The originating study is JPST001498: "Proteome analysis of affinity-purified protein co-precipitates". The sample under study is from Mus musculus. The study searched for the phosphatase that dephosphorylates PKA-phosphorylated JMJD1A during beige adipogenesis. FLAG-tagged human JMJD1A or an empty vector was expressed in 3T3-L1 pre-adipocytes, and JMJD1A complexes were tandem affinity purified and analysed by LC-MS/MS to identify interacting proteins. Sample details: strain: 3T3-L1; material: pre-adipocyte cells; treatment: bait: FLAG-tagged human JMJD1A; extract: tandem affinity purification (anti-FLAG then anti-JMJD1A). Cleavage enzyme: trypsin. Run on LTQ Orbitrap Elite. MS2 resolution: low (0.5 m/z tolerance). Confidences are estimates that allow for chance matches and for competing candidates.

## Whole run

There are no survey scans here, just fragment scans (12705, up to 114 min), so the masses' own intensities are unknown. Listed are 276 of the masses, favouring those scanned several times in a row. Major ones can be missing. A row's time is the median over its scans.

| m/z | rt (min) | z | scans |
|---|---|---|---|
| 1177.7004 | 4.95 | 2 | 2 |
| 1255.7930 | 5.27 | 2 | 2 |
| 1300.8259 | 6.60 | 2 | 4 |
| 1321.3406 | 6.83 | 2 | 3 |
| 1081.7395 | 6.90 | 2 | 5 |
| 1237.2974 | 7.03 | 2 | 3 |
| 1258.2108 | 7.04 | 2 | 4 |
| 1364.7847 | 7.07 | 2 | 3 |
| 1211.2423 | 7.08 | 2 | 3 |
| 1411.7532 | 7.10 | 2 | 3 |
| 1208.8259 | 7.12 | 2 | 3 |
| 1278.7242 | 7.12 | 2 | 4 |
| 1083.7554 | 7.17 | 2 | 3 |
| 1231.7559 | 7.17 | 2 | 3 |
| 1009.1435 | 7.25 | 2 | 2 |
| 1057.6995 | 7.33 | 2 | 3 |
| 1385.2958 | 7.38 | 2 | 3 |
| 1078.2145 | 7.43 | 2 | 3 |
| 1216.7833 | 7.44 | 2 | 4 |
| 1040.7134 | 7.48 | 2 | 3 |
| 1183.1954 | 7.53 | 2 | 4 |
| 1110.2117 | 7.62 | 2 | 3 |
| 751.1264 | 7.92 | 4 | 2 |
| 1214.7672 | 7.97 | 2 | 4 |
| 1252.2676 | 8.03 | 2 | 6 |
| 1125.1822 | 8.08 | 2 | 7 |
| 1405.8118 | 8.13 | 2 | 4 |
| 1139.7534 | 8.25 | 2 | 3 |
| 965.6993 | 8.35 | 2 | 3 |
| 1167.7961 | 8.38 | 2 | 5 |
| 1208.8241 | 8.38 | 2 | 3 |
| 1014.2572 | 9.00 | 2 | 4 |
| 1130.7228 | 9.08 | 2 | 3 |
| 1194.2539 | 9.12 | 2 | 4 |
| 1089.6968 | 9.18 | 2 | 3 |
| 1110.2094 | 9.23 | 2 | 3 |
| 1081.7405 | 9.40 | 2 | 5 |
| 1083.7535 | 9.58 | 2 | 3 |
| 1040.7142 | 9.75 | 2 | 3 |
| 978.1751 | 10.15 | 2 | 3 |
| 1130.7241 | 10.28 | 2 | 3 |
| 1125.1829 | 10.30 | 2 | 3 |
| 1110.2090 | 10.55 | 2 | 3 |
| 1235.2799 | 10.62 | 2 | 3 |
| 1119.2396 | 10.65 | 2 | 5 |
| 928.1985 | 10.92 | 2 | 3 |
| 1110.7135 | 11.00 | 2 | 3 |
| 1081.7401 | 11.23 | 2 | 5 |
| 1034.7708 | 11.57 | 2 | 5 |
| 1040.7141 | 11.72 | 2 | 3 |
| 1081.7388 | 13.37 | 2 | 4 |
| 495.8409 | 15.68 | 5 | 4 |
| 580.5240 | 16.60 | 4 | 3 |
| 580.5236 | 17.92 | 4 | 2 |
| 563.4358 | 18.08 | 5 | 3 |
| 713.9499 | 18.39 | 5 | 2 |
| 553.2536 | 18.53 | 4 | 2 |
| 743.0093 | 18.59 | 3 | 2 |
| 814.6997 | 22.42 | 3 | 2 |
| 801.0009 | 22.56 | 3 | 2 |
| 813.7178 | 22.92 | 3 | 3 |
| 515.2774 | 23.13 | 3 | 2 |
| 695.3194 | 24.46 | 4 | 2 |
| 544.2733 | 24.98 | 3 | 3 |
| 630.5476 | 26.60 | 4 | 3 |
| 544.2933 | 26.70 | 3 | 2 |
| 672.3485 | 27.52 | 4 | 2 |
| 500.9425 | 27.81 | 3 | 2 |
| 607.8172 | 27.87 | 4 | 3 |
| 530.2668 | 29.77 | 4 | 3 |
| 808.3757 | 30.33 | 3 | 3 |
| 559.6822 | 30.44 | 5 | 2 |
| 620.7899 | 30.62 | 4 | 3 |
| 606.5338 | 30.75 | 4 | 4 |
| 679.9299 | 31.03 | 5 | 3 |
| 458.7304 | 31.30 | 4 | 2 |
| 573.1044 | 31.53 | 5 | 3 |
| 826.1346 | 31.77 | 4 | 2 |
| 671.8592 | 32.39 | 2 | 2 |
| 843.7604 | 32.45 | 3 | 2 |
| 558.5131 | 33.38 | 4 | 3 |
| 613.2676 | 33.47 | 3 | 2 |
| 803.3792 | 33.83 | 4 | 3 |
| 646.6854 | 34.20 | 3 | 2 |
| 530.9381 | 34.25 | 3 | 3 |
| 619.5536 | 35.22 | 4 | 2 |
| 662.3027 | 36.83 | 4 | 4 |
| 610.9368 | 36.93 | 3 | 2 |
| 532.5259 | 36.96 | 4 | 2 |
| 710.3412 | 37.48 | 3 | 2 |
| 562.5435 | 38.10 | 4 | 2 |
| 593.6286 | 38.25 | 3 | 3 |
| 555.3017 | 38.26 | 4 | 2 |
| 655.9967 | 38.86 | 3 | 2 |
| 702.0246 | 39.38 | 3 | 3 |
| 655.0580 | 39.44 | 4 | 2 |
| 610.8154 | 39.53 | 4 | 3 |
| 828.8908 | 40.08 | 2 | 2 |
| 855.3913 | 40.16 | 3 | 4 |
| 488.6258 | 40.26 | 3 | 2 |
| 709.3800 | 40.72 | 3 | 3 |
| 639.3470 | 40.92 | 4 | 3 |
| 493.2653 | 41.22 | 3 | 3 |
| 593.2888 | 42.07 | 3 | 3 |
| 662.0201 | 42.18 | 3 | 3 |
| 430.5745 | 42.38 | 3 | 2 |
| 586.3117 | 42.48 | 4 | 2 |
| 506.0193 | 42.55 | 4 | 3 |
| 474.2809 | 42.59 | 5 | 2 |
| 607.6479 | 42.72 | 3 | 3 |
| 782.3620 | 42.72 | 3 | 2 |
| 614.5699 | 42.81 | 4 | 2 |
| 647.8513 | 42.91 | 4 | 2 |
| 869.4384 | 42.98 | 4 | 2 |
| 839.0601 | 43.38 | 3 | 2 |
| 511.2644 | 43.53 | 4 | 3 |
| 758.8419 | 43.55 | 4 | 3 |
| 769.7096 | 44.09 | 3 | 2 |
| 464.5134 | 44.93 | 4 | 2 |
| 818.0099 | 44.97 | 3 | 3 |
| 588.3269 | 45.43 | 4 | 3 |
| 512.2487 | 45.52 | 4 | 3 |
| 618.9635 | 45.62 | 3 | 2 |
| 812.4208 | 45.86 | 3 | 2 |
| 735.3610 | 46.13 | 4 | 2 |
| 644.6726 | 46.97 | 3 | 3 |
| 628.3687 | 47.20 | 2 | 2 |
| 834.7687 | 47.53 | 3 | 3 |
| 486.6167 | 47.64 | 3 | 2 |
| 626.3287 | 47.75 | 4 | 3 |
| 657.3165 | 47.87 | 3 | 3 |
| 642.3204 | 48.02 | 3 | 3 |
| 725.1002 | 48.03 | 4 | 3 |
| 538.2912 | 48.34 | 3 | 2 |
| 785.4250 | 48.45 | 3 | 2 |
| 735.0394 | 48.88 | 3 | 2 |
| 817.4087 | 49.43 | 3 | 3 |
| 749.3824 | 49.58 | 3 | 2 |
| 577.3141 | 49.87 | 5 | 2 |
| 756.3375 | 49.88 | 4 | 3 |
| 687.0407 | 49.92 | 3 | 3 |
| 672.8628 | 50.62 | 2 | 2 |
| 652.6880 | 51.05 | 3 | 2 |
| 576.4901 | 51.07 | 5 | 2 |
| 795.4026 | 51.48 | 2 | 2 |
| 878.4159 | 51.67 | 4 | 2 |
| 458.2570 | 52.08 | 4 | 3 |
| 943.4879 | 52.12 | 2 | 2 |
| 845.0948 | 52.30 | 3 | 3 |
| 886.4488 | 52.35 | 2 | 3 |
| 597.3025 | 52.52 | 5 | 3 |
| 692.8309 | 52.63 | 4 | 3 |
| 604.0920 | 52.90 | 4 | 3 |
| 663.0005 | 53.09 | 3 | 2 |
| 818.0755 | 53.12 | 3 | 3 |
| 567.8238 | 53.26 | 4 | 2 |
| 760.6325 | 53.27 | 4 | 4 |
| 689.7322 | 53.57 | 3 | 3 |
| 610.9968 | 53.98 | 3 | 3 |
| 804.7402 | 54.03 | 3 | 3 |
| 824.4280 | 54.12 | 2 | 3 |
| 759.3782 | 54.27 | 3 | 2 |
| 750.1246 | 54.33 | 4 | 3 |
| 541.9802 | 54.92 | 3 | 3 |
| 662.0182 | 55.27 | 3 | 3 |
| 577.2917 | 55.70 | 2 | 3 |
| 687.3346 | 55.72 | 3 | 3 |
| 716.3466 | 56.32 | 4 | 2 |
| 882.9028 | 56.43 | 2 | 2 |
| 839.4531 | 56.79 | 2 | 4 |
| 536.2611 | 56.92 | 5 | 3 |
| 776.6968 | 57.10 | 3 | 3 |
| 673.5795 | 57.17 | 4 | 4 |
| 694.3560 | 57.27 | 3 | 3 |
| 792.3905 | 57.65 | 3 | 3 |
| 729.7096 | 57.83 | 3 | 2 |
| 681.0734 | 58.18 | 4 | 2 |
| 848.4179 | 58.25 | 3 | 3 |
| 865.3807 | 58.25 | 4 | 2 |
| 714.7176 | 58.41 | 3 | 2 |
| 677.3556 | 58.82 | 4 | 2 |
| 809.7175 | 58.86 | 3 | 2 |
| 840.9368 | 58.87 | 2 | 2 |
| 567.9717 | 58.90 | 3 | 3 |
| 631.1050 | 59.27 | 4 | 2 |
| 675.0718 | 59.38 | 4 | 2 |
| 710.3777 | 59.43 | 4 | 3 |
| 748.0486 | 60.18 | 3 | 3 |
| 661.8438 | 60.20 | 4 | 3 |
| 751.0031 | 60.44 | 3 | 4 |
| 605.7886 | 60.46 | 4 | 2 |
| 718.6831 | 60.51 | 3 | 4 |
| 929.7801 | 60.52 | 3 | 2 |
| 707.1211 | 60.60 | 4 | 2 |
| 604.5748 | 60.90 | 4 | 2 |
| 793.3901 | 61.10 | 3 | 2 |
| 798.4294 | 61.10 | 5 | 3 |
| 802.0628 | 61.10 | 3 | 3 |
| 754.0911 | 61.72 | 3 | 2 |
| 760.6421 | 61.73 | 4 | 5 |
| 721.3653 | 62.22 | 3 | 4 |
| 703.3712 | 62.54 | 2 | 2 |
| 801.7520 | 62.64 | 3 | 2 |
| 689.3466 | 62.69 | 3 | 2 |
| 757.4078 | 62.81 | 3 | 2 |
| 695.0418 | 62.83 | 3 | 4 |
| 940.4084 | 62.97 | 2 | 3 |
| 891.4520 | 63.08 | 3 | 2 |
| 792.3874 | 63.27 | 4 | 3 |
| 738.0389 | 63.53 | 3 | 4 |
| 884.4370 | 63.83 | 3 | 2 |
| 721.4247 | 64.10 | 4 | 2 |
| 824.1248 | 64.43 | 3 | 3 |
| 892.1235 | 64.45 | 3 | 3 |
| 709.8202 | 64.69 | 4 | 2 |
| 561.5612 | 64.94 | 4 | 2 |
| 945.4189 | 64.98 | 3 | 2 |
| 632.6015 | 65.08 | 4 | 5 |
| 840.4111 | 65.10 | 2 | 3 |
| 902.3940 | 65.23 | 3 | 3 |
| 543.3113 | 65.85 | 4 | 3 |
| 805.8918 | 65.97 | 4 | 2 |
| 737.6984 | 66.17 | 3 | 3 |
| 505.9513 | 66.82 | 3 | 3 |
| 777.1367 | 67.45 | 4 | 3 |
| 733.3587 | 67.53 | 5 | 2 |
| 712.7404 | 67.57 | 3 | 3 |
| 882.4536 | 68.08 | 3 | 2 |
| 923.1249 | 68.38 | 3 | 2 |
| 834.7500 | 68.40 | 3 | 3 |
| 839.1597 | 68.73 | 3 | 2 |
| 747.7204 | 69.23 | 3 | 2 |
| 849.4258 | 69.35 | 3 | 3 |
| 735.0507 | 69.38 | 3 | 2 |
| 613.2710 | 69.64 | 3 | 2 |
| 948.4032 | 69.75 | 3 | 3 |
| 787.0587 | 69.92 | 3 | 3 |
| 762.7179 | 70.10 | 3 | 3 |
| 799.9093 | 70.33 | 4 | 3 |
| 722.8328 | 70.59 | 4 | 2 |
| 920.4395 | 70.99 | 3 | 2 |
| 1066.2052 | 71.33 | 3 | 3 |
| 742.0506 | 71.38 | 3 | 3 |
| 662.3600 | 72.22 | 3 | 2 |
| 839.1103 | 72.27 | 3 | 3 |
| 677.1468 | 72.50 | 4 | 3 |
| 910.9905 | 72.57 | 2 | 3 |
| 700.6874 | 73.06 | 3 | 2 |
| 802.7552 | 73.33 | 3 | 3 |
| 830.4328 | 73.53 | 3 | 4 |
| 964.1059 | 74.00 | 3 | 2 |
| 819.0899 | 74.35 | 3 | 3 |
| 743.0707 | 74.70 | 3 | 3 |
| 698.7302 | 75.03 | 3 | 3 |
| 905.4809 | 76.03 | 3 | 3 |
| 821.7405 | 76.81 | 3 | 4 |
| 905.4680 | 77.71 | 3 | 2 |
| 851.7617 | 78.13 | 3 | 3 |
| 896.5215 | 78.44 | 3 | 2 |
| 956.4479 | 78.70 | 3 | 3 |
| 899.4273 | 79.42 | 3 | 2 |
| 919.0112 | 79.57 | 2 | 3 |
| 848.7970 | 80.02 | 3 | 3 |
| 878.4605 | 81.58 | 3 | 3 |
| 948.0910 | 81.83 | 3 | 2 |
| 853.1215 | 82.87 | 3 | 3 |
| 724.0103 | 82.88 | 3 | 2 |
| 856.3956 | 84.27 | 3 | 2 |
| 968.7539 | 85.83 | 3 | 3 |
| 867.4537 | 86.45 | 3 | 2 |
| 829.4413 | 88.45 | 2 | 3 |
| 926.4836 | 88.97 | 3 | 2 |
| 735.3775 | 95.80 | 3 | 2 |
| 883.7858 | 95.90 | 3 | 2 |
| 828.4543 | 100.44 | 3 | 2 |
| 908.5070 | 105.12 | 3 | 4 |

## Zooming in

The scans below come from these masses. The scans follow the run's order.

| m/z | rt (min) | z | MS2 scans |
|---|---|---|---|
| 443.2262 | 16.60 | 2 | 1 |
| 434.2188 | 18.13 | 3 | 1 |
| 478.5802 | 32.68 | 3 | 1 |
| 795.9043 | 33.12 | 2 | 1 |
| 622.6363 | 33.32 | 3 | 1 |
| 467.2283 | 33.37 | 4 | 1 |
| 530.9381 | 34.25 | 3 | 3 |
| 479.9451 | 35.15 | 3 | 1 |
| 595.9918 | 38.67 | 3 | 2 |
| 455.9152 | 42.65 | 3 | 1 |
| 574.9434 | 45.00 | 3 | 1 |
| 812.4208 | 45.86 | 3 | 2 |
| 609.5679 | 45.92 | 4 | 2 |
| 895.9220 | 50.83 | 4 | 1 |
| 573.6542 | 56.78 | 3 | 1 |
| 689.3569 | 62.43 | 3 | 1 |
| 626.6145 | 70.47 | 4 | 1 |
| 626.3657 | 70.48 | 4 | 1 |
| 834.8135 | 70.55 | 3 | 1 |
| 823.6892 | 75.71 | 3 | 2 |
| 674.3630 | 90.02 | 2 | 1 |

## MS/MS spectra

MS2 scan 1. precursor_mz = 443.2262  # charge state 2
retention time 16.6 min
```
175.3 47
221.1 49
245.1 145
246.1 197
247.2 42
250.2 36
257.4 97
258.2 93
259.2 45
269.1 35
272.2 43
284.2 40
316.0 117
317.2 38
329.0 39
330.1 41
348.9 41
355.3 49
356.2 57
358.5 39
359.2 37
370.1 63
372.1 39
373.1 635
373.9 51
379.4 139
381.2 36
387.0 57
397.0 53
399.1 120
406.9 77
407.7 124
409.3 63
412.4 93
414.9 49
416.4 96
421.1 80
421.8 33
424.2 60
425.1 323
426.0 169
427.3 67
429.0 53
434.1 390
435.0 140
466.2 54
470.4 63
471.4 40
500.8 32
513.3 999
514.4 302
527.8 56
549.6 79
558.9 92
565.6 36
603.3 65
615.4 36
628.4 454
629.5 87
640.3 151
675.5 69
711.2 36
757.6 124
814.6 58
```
Best candidate: QEDPLQR (0.50)
Peak labels: 175.3: y_1+; 416.4: y_3+; 513.3: y_4+; 257.4: y_4++; 628.4: y_5+; 757.6: y_6+; 379.4: y_6++; 373.1: b_3+; 470.4: b_4+; 355.3: b_3-H2O+; 356.2: b_3-NH3+; 434.1: precursor-H2O++; 373.9: b_3+ M+1; 514.4: y_4+ M+1; 629.5: y_5+ M+1

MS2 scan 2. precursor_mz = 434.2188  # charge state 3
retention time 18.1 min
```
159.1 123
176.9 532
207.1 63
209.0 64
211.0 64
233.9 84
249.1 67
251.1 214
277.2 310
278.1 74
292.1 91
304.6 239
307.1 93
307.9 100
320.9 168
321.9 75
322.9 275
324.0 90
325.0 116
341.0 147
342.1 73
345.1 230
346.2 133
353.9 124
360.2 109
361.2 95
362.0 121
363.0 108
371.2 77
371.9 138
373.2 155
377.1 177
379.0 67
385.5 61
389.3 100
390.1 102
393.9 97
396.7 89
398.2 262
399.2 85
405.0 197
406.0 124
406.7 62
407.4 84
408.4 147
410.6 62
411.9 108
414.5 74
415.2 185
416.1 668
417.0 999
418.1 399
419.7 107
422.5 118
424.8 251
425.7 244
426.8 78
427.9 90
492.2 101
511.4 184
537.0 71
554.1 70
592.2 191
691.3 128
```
Best candidate: unassigned

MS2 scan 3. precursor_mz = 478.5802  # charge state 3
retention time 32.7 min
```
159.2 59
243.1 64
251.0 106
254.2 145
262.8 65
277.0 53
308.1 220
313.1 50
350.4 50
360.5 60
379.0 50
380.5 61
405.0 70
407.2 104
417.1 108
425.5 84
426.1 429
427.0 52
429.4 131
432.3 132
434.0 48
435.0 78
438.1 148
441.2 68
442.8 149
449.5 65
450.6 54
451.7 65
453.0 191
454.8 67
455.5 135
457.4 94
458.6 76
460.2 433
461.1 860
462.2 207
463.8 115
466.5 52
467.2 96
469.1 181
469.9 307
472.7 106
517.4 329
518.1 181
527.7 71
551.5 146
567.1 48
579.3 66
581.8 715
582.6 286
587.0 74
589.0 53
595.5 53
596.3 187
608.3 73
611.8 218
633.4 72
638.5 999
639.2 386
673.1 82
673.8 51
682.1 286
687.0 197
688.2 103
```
Best candidate: ASLENSLEETKGR (0.90)
Peak labels: 461.1: y_4+; 417.1: y_7++; 460.2: y_8++; 517.4: y_9++; 581.8: y_10++; 638.5: y_11++; 426.1: y_11+++; 682.1: y_12++; 159.2: b_2+; 254.2: b_3-H2O+; 472.7: precursor-H2O+++; 462.2: y_4+ M+1

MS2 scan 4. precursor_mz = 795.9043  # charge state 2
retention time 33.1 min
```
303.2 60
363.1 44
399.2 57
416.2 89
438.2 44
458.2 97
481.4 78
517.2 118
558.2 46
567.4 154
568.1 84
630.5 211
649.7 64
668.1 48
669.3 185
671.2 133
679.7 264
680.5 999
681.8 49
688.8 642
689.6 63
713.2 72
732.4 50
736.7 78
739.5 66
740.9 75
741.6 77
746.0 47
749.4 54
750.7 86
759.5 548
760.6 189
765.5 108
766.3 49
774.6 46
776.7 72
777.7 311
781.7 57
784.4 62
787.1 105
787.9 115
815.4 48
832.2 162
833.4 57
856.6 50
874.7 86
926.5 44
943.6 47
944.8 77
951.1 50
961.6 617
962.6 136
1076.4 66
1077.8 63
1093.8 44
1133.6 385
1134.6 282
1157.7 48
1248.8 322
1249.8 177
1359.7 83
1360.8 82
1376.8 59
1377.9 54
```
Best candidate: TIQDGDSDELTIKR (0.99)
Peak labels: 303.2: y_2+; 416.2: y_3+; 517.2: y_4+; 630.5: y_5+; 759.5: y_6+; 874.7: y_7+; 961.6: y_8+; 1133.6: y_10+; 567.4: y_10++; 1248.8: y_11+; 1376.8: y_12+; 688.8: y_12++; 458.2: b_4+; 832.2: b_8+; 399.2: y_3-NH3+; 741.6: y_6-H2O+; 856.6: y_7-H2O+; 1359.7: y_12-NH3+; 815.4: b_8-NH3+; 1157.7: b_11-H2O+; 787.1: precursor-H2O++; 760.6: y_6+ M+1; 833.4: b_8+ M+1; 962.6: y_8+ M+1; 1134.6: y_10+ M+1; 1249.8: y_11+ M+1; 1360.8: y_12-NH3+ M+1; 1377.9: y_12+ M+1

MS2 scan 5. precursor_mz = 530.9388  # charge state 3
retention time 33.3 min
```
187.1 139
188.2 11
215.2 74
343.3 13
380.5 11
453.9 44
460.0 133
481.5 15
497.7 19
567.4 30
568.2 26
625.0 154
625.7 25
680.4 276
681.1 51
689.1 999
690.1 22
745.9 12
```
Best candidate: TIQDGDSDELTIKR (0.90)
Peak labels: 567.4: y_10++; 625.0: y_11++; 689.1: y_12++; 460.0: y_12+++; 215.2: b_2+; 343.3: b_3+; 187.1: a_2+

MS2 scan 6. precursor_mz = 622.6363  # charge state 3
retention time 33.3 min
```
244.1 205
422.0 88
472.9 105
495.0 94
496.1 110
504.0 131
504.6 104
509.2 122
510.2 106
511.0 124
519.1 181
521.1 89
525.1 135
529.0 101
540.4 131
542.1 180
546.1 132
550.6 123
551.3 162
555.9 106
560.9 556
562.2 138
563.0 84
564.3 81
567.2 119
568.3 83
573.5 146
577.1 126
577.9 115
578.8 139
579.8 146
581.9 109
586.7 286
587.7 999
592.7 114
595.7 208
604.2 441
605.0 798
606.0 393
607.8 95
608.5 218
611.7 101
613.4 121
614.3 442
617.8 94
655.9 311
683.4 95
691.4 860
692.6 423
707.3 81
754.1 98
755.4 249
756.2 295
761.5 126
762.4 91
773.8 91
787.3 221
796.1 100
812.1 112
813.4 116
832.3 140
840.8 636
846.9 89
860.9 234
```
Best candidate: WGIKANC(+57.02)PC(+57.02)SNRQFK (0.99)
Peak labels: 519.1: y_8++; 655.9: y_10++; 691.4: y_11++; 812.1: y_13++; 840.8: y_14++; 560.9: y_14+++; 244.1: b_2+; 587.7: b_10++; 787.3: b_13++; 860.9: b_14++

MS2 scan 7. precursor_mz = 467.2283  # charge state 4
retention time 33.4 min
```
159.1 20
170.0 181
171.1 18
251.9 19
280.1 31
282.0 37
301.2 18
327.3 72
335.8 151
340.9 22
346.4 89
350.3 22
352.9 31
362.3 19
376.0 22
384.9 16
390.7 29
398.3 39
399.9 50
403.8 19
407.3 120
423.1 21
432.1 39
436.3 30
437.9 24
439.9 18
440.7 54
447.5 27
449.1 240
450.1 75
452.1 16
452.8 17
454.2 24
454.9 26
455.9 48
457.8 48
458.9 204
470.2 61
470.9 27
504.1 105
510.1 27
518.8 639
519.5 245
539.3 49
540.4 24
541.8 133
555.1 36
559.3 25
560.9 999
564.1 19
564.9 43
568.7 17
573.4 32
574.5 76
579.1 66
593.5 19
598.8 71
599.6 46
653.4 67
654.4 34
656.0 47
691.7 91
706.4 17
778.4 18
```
Same neutral mass as scan 6, at another charge and at about the same time. Shared peaks include that scan's y_8++, y_10++, y_11++ and y_14+++.
Best candidate: WGIKANC(+57.02)PC(+57.02)SNRQFK (0.99)
Peak labels: 518.8: y_8++; 346.4: y_8+++; 598.8: y_9++; 656.0: y_10++; 691.7: y_11++; 504.1: y_12+++; 541.8: y_13+++; 560.9: y_14+++; 335.8: b_6++; 539.3: b_5-NH3+

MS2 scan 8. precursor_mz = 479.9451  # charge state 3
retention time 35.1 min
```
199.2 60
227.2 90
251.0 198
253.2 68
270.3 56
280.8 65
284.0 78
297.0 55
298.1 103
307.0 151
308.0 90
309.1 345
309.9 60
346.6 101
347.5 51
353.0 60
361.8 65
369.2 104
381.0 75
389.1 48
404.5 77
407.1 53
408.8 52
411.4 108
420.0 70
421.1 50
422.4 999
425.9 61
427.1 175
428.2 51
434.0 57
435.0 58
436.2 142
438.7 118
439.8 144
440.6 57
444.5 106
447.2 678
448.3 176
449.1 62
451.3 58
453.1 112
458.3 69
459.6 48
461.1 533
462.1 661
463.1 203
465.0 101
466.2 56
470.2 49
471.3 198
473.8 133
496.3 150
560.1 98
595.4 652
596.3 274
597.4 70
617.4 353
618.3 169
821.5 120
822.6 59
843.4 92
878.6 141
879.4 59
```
Best candidate: LRVPEPEGLGSKR (0.99)
Peak labels: 447.2: y_4+; 280.8: y_5++; 617.4: y_6+; 309.1: y_6++; 843.4: y_8+; 422.4: y_8++; 270.3: b_2+; 369.2: b_3+; 595.4: b_5+; 298.1: b_5++; 821.5: b_7+; 411.4: b_7++; 878.6: b_8+; 439.8: b_8++; 496.3: b_9++; 253.2: b_2-NH3+; 448.3: y_4+ M+1; 596.3: b_5+ M+1; 618.3: y_6+ M+1; 822.6: b_7+ M+1; 879.4: b_8+ M+1

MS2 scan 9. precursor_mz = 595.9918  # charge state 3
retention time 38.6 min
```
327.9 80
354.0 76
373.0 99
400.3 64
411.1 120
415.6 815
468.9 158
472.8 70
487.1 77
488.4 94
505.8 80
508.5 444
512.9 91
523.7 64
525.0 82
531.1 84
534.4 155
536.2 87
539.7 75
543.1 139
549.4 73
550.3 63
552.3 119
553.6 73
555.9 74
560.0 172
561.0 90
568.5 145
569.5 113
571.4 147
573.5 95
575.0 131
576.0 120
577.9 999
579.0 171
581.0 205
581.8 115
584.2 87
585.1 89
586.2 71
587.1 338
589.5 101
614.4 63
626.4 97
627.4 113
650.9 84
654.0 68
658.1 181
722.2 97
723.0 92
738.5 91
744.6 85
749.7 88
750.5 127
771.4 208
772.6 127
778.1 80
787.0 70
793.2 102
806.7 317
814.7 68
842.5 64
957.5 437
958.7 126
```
Best candidate: SVREVAEADSVRQALR (0.99)
Peak labels: 487.1: y_4+; 415.6: y_7++; 472.8: y_8++; 508.5: y_9++; 658.1: y_12++; 571.4: b_5+; 771.4: b_7+; 842.5: b_8+; 957.5: b_9+; 806.7: b_15++; 626.4: y_5-NH3+; 614.4: a_6+; 772.6: b_7+ M+1

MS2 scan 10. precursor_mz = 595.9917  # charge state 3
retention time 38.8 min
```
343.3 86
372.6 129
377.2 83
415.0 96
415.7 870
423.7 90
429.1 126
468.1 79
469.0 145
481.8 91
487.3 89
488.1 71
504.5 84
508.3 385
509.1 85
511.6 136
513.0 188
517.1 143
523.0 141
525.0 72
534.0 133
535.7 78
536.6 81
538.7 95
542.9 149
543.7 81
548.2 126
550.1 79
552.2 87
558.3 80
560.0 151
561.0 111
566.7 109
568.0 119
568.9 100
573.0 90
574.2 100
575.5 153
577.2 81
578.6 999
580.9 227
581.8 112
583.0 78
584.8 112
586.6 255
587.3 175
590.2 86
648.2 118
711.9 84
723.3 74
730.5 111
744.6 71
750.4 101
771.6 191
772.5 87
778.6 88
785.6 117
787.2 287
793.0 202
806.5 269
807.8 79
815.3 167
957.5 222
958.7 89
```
Same precursor as scan 9 and at about the same time. Recurring here: scan 9's b_9+, b_15++, y_4+, y_7++ and y_9++.
Best candidate: SVREVAEADSVRQALR (0.90)
Peak labels: 487.3: y_4+; 415.7: y_7++; 508.3: y_9++; 573.0: y_10++; 343.3: b_3+; 957.5: b_9+; 523.0: b_10++; 806.5: b_15++; 590.2: precursor-H2O+++; 958.7: b_9+ M+1

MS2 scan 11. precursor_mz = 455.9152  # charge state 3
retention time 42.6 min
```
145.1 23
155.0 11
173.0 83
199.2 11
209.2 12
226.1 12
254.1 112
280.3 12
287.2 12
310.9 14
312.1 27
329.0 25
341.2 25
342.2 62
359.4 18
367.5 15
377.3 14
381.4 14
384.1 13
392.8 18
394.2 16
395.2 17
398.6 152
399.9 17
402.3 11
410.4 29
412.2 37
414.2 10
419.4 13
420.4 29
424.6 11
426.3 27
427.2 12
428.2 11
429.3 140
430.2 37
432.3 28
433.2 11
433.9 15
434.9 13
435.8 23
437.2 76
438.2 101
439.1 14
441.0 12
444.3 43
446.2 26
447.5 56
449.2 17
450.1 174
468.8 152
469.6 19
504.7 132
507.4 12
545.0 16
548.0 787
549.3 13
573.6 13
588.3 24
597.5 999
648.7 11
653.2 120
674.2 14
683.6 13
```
Best candidate: ATVSAPFGKFQGR (0.99)
Peak labels: 420.4: y_7++; 468.8: y_8++; 504.7: y_9++; 548.0: y_10++; 597.5: y_11++; 398.6: y_11+++; 173.0: b_2+; 341.2: b_4-H2O+; 412.2: b_5-H2O+; 145.1: a_2+; 254.1: b_3-H2O+ or y_4++; 450.1: precursor-H2O+++

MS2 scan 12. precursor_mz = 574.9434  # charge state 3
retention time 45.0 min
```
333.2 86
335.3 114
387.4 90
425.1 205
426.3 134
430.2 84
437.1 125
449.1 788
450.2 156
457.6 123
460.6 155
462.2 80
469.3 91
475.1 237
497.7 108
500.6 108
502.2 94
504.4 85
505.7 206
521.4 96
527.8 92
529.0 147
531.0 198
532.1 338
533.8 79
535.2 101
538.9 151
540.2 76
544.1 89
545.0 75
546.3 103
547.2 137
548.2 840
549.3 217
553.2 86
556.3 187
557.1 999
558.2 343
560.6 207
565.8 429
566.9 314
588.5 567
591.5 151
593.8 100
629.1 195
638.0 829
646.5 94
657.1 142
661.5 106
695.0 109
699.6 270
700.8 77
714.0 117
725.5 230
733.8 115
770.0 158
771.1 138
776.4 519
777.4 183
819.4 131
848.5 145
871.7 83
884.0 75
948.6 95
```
Best candidate: KEFGEQEVDLVNC(+57.02)R (0.99)
Peak labels: 335.3: y_2+; 449.1: y_3+; 548.2: y_4+; 661.5: y_5+; 776.4: y_6+; 462.2: b_4+; 848.5: b_7+; 532.1: b_9++; 588.5: b_10++; 638.0: b_11++; 695.0: b_12++; 450.2: y_3+ M+1; 549.3: y_4+ M+1; 777.4: y_6+ M+1

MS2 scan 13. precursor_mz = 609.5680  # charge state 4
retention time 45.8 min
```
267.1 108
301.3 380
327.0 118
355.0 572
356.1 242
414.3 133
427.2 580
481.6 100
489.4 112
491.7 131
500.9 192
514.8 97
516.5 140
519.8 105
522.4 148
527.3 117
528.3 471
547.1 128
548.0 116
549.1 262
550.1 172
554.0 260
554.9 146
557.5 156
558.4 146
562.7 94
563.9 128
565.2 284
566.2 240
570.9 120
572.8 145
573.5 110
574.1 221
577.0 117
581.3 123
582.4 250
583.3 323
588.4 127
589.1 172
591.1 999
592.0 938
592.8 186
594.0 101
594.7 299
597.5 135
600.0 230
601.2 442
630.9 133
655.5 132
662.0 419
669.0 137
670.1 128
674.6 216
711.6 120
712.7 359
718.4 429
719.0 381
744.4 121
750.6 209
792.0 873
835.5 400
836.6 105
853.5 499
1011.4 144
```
Best candidate: C(+57.02)VKSQIHEPENLM(+15.99)PTQIIPGK (0.99)
Peak labels: 301.3: y_3+; 414.3: y_4+; 527.3: y_5+; 655.5: y_6+; 557.5: y_10++; 662.0: b_11++; 718.4: b_12++; 528.3: b_13+++; 712.7: b_18+++; 427.2: b_7++ or y_8++; 792.0: y_14++ or b_13++; 835.5: b_7-H2O+ or y_8-H2O+; 853.5: y_8+ or b_7+

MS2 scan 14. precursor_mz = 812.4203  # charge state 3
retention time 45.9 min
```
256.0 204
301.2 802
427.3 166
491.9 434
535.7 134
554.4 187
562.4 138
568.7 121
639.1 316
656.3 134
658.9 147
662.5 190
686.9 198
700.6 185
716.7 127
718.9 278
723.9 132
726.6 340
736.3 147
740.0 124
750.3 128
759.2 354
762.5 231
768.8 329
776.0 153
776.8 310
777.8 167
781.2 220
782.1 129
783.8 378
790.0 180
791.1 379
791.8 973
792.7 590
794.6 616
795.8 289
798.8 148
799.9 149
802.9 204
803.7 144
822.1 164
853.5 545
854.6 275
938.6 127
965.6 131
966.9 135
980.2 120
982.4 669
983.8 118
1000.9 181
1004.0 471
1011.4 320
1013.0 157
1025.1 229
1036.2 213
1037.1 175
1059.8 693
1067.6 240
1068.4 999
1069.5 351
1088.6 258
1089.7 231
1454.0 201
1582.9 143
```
Best candidate: C(+57.02)VKSQIHEPENLM(+15.99)PTQIIPGK (0.90)
Peak labels: 301.2: y_3+; 1582.9: y_14+; 1088.6: y_19++; 759.2: y_20+++; 982.4: b_8+; 491.9: b_8++; 1011.4: b_17++; 1068.4: b_18++; 427.3: b_7++ or y_8++; 791.8: b_13++ or y_14++; 853.5: y_8+ or b_7+

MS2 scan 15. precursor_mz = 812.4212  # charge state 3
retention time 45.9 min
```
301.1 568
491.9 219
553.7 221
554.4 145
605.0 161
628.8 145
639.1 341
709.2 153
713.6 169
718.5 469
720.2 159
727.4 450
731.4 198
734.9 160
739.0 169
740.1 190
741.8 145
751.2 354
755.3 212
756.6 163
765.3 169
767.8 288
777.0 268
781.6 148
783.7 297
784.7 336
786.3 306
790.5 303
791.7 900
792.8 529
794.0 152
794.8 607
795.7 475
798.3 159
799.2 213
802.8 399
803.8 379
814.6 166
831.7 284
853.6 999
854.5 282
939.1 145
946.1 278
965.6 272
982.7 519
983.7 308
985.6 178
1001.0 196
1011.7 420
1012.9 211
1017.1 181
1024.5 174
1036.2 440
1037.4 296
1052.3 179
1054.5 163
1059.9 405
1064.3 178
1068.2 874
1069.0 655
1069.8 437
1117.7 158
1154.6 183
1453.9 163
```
Same precursor as scan 14 and at about the same time. Recurring here: scan 14's b_8+, b_8++, b_17++, b_18++ and y_3+.
Best candidate: C(+57.02)VKSQIHEPENLM(+15.99)PTQIIPGK (0.90)
Peak labels: 301.1: y_3+; 756.6: y_7+; 1453.9: y_13+; 727.4: y_13++; 1024.5: y_18++; 982.7: b_8+; 491.9: b_8++; 605.0: b_10++; 718.5: b_12++; 1011.7: b_17++; 1068.2: b_18++; 965.6: b_8-NH3+; 831.7: b_14-H2O++; 946.1: b_16-H2O++; 791.7: b_13++ or y_14++; 853.6: y_8+ or b_7+; 983.7: b_8+ M+1

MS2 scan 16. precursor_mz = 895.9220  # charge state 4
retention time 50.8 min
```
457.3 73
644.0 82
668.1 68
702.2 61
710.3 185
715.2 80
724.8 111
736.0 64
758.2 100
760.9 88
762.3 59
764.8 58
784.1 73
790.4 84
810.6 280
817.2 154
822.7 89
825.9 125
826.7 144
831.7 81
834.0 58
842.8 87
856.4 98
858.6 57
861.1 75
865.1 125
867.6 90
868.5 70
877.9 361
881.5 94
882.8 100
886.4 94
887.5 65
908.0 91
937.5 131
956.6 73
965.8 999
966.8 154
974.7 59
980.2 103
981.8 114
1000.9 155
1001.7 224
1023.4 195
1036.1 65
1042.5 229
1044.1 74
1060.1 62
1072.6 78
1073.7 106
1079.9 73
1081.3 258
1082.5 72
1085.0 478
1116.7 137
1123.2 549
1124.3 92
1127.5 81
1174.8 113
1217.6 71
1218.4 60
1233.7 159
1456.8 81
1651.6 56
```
Best candidate: TLLEGEESRMSGEC(+57.02)APN(+0.98)VSVSVSTSHTTISGGGSR (0.40); or TLLEGEESRMSGEC(+57.02)APNVSVSVSTSHTTISGGGSR with an M+1 precursor (0.35)
The extra dalton could be deamidation or an isotope peak.
Peak labels (top candidate): 810.6: y_17++; 965.8: y_20++; 1001.7: y_21++; 668.1: y_21+++; 1081.3: y_22++; 1174.8: y_24++; 856.4: y_26+++; 937.5: y_28+++; 980.2: y_29+++; 1023.4: y_30+++; 1085.0: y_32+++; 1123.2: y_33+++; 457.3: b_4+; 1233.7: b_11+; 710.3: b_13++; 790.4: b_14++; 825.9: b_15++; 981.8: b_18++; 1072.6: y_22-H2O++; 1042.5: y_11-NH3+ or y_31+++

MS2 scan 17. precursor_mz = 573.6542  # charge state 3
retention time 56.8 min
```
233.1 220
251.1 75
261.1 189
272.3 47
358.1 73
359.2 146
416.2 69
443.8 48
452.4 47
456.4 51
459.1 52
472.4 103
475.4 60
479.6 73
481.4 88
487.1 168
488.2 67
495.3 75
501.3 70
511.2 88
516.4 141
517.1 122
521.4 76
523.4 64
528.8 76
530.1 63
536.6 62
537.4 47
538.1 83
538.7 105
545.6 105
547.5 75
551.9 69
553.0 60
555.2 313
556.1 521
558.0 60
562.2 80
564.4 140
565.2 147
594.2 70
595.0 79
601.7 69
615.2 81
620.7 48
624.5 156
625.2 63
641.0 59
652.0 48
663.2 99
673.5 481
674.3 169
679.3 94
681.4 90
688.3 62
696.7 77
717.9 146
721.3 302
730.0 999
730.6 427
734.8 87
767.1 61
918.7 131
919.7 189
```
Best candidate: LFISTRLGTEEISPR (0.99)
Peak labels: 272.3: y_2+; 359.2: y_3+; 472.4: y_4+; 501.3: y_9++; 673.5: y_12++; 730.0: y_13++; 261.1: b_2+; 562.2: b_5+; 495.3: b_9++; 624.5: b_11++; 233.1: a_2+

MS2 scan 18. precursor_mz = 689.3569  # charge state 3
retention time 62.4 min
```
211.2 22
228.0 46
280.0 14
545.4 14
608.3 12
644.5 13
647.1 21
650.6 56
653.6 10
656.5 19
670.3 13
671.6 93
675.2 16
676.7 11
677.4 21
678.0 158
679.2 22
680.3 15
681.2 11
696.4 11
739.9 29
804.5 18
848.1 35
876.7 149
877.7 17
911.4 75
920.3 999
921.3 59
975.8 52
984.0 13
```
Best candidate: VQSGSESVIQEYVDLRTR (0.99)
Peak labels: 647.1: y_10++; 739.9: y_12++; 848.1: y_14++; 876.7: y_15++; 920.3: y_16++; 228.0: b_2+; 211.2: b_2-NH3+

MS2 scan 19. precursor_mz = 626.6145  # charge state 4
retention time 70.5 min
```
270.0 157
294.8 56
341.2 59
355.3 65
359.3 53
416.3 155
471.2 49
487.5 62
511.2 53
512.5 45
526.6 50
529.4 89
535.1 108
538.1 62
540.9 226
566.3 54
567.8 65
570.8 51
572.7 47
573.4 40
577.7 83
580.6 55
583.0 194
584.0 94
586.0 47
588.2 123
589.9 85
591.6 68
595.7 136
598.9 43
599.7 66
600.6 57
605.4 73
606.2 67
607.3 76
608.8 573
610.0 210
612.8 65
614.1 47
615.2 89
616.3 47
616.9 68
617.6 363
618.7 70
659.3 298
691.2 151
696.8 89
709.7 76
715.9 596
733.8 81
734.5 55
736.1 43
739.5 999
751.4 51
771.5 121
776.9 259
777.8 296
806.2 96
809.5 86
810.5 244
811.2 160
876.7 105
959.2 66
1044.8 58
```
Best candidate: SSIAGLLLKPTNEKLSVYTALQR with an M+1 precursor (0.98)
Peak labels: 487.5: y_4+; 588.2: y_5+; 751.4: y_6+; 810.5: y_14++; 540.9: y_14+++; 739.5: y_20+++; 806.2: y_22+++; 359.3: b_4+; 529.4: b_6+; 876.7: b_17++; 341.2: b_4-H2O+; 416.3: y_3+ or b_5+; 696.8: y_18+++ or b_20+++; 776.9: b_22+++ or y_21+++

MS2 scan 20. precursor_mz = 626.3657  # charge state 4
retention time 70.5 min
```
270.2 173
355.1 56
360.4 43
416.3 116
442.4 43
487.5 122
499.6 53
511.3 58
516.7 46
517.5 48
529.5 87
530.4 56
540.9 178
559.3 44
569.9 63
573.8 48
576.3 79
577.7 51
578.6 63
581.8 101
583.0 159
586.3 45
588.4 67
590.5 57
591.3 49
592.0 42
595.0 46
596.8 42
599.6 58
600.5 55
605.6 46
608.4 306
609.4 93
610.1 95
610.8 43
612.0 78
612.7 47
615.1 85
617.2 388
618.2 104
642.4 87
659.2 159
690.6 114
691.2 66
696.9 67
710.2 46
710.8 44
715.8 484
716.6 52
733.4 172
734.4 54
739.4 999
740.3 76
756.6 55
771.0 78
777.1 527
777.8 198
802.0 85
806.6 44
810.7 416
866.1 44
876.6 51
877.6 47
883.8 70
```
Best candidate: SSIAGLLLKPTNEKLSVYTALQR (0.99)
Peak labels: 487.5: y_4+; 588.4: y_5+; 810.7: y_14++; 540.9: y_14+++; 659.2: y_17+++; 715.8: y_19+++; 739.4: y_20+++; 529.5: b_6+; 642.4: b_7+; 270.2: b_3-H2O+; 416.3: y_3+ or b_5+; 733.4: y_6-H2O+ or y_20-H2O+++; 777.1: y_21+++ or b_22+++

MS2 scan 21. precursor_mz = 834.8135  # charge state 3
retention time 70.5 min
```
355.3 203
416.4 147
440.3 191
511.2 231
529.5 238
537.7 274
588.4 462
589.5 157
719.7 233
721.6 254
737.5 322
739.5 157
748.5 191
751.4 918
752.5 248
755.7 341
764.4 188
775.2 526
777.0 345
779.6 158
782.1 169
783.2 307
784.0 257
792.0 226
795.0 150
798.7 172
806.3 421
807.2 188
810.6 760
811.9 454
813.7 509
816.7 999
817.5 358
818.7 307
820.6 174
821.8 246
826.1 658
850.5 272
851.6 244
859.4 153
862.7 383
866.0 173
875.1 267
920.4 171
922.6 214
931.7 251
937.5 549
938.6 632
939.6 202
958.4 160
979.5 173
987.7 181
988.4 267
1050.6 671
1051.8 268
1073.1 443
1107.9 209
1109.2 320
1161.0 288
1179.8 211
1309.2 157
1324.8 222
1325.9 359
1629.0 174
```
The same neutral mass as scan 20, in a different charge state and at about the same time. The peaks in common include that scan's y_5+, y_14++ and y_20+++.
Best candidate: SSIAGLLLKPTNEKLSVYTALQR (0.99)
Peak labels: 416.4: y_3+; 588.4: y_5+; 751.4: y_6+; 850.5: y_7+; 937.5: y_8+; 1050.6: y_9+; 810.6: y_14++; 987.7: y_17++; 739.5: y_20+++; 1324.8: b_13+; 958.4: b_18++; 920.4: y_8-NH3+; 737.5: b_8-H2O+; 777.0: y_21+++ or b_22+++; 589.5: y_5+ M+1; 752.5: y_6+ M+1

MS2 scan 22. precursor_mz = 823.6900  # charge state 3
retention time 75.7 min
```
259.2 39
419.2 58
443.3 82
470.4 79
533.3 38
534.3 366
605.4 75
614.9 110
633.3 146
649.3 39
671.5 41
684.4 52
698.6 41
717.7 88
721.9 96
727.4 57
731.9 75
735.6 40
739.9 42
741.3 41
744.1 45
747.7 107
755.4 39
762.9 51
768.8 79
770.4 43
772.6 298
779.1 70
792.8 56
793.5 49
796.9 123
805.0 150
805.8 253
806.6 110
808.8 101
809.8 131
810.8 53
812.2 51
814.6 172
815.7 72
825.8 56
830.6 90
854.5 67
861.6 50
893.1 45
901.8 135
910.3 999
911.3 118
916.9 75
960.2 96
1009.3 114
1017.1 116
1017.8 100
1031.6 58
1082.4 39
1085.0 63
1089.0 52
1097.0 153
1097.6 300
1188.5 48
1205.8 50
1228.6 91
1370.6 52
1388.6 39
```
Best candidate: EM(+15.99)C(+57.02)DVC(+57.02)DTTIFNLHWVC(+57.02)PR (0.99)
Peak labels: 854.5: y_6+; 1228.6: y_9+; 614.9: y_9++; 671.5: y_10++; 721.9: y_11++; 772.6: y_12++; 910.3: y_14++; 1017.1: y_16++; 1097.0: y_17++; 1388.6: b_11+; 259.2: b_2-H2O+; 419.2: b_3-H2O+; 534.3: b_4-H2O+; 633.3: b_5-H2O+; 1009.3: b_8-H2O+; 1370.6: b_11-H2O+

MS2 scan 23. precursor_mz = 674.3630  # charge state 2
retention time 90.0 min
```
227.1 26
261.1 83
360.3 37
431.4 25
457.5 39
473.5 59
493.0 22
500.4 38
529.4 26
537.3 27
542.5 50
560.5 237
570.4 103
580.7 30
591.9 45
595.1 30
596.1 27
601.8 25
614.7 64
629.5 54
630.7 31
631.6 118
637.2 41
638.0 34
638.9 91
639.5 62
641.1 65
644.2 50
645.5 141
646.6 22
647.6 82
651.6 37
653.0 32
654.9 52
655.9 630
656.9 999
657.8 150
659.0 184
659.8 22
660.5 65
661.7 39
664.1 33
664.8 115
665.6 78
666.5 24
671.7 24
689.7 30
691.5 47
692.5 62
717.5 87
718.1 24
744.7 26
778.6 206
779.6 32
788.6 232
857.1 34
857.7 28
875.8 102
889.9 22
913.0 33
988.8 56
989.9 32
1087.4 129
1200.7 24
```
Best candidate: ILDDIFASLVQN (0.99)
Peak labels: 261.1: y_2+; 360.3: y_3+; 473.5: y_4+; 560.5: y_5+; 631.6: y_6+; 778.6: y_7+; 457.5: b_4+; 570.4: b_5+; 717.5: b_6+; 788.6: b_7+; 875.8: b_8+; 857.7: b_8-H2O+; 779.6: y_7+ M+1

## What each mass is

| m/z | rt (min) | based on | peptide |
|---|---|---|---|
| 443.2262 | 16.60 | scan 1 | QEDPLQR (uncertain) |
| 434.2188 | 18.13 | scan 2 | unassigned |
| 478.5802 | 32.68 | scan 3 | ASLENSLEETKGR |
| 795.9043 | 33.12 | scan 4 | TIQDGDSDELTIKR |
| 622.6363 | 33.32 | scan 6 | WGIKANC(+57.02)PC(+57.02)SNRQFK |
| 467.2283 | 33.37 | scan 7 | WGIKANC(+57.02)PC(+57.02)SNRQFK |
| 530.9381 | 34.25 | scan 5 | TIQDGDSDELTIKR |
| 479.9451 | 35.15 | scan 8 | LRVPEPEGLGSKR |
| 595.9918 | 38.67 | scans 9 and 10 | SVREVAEADSVRQALR |
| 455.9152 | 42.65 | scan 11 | ATVSAPFGKFQGR |
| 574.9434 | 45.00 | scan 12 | KEFGEQEVDLVNC(+57.02)R |
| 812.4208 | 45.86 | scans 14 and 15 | C(+57.02)VKSQIHEPENLM(+15.99)PTQIIPGK |
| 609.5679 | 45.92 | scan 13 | C(+57.02)VKSQIHEPENLM(+15.99)PTQIIPGK |
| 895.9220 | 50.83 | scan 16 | TLLEGEESRMSGEC(+57.02)APN(+0.98)VSVSVSTSHTTISGGGSR (only a guess) |
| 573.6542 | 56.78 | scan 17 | LFISTRLGTEEISPR |
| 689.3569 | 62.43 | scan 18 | VQSGSESVIQEYVDLRTR |
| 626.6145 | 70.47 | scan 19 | SSIAGLLLKPTNEKLSVYTALQR with an M+1 precursor |
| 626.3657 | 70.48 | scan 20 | SSIAGLLLKPTNEKLSVYTALQR |
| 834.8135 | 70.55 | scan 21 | SSIAGLLLKPTNEKLSVYTALQR |
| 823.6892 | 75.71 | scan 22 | EM(+15.99)C(+57.02)DVC(+57.02)DTTIFNLHWVC(+57.02)PR |
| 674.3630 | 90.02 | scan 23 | ILDDIFASLVQN |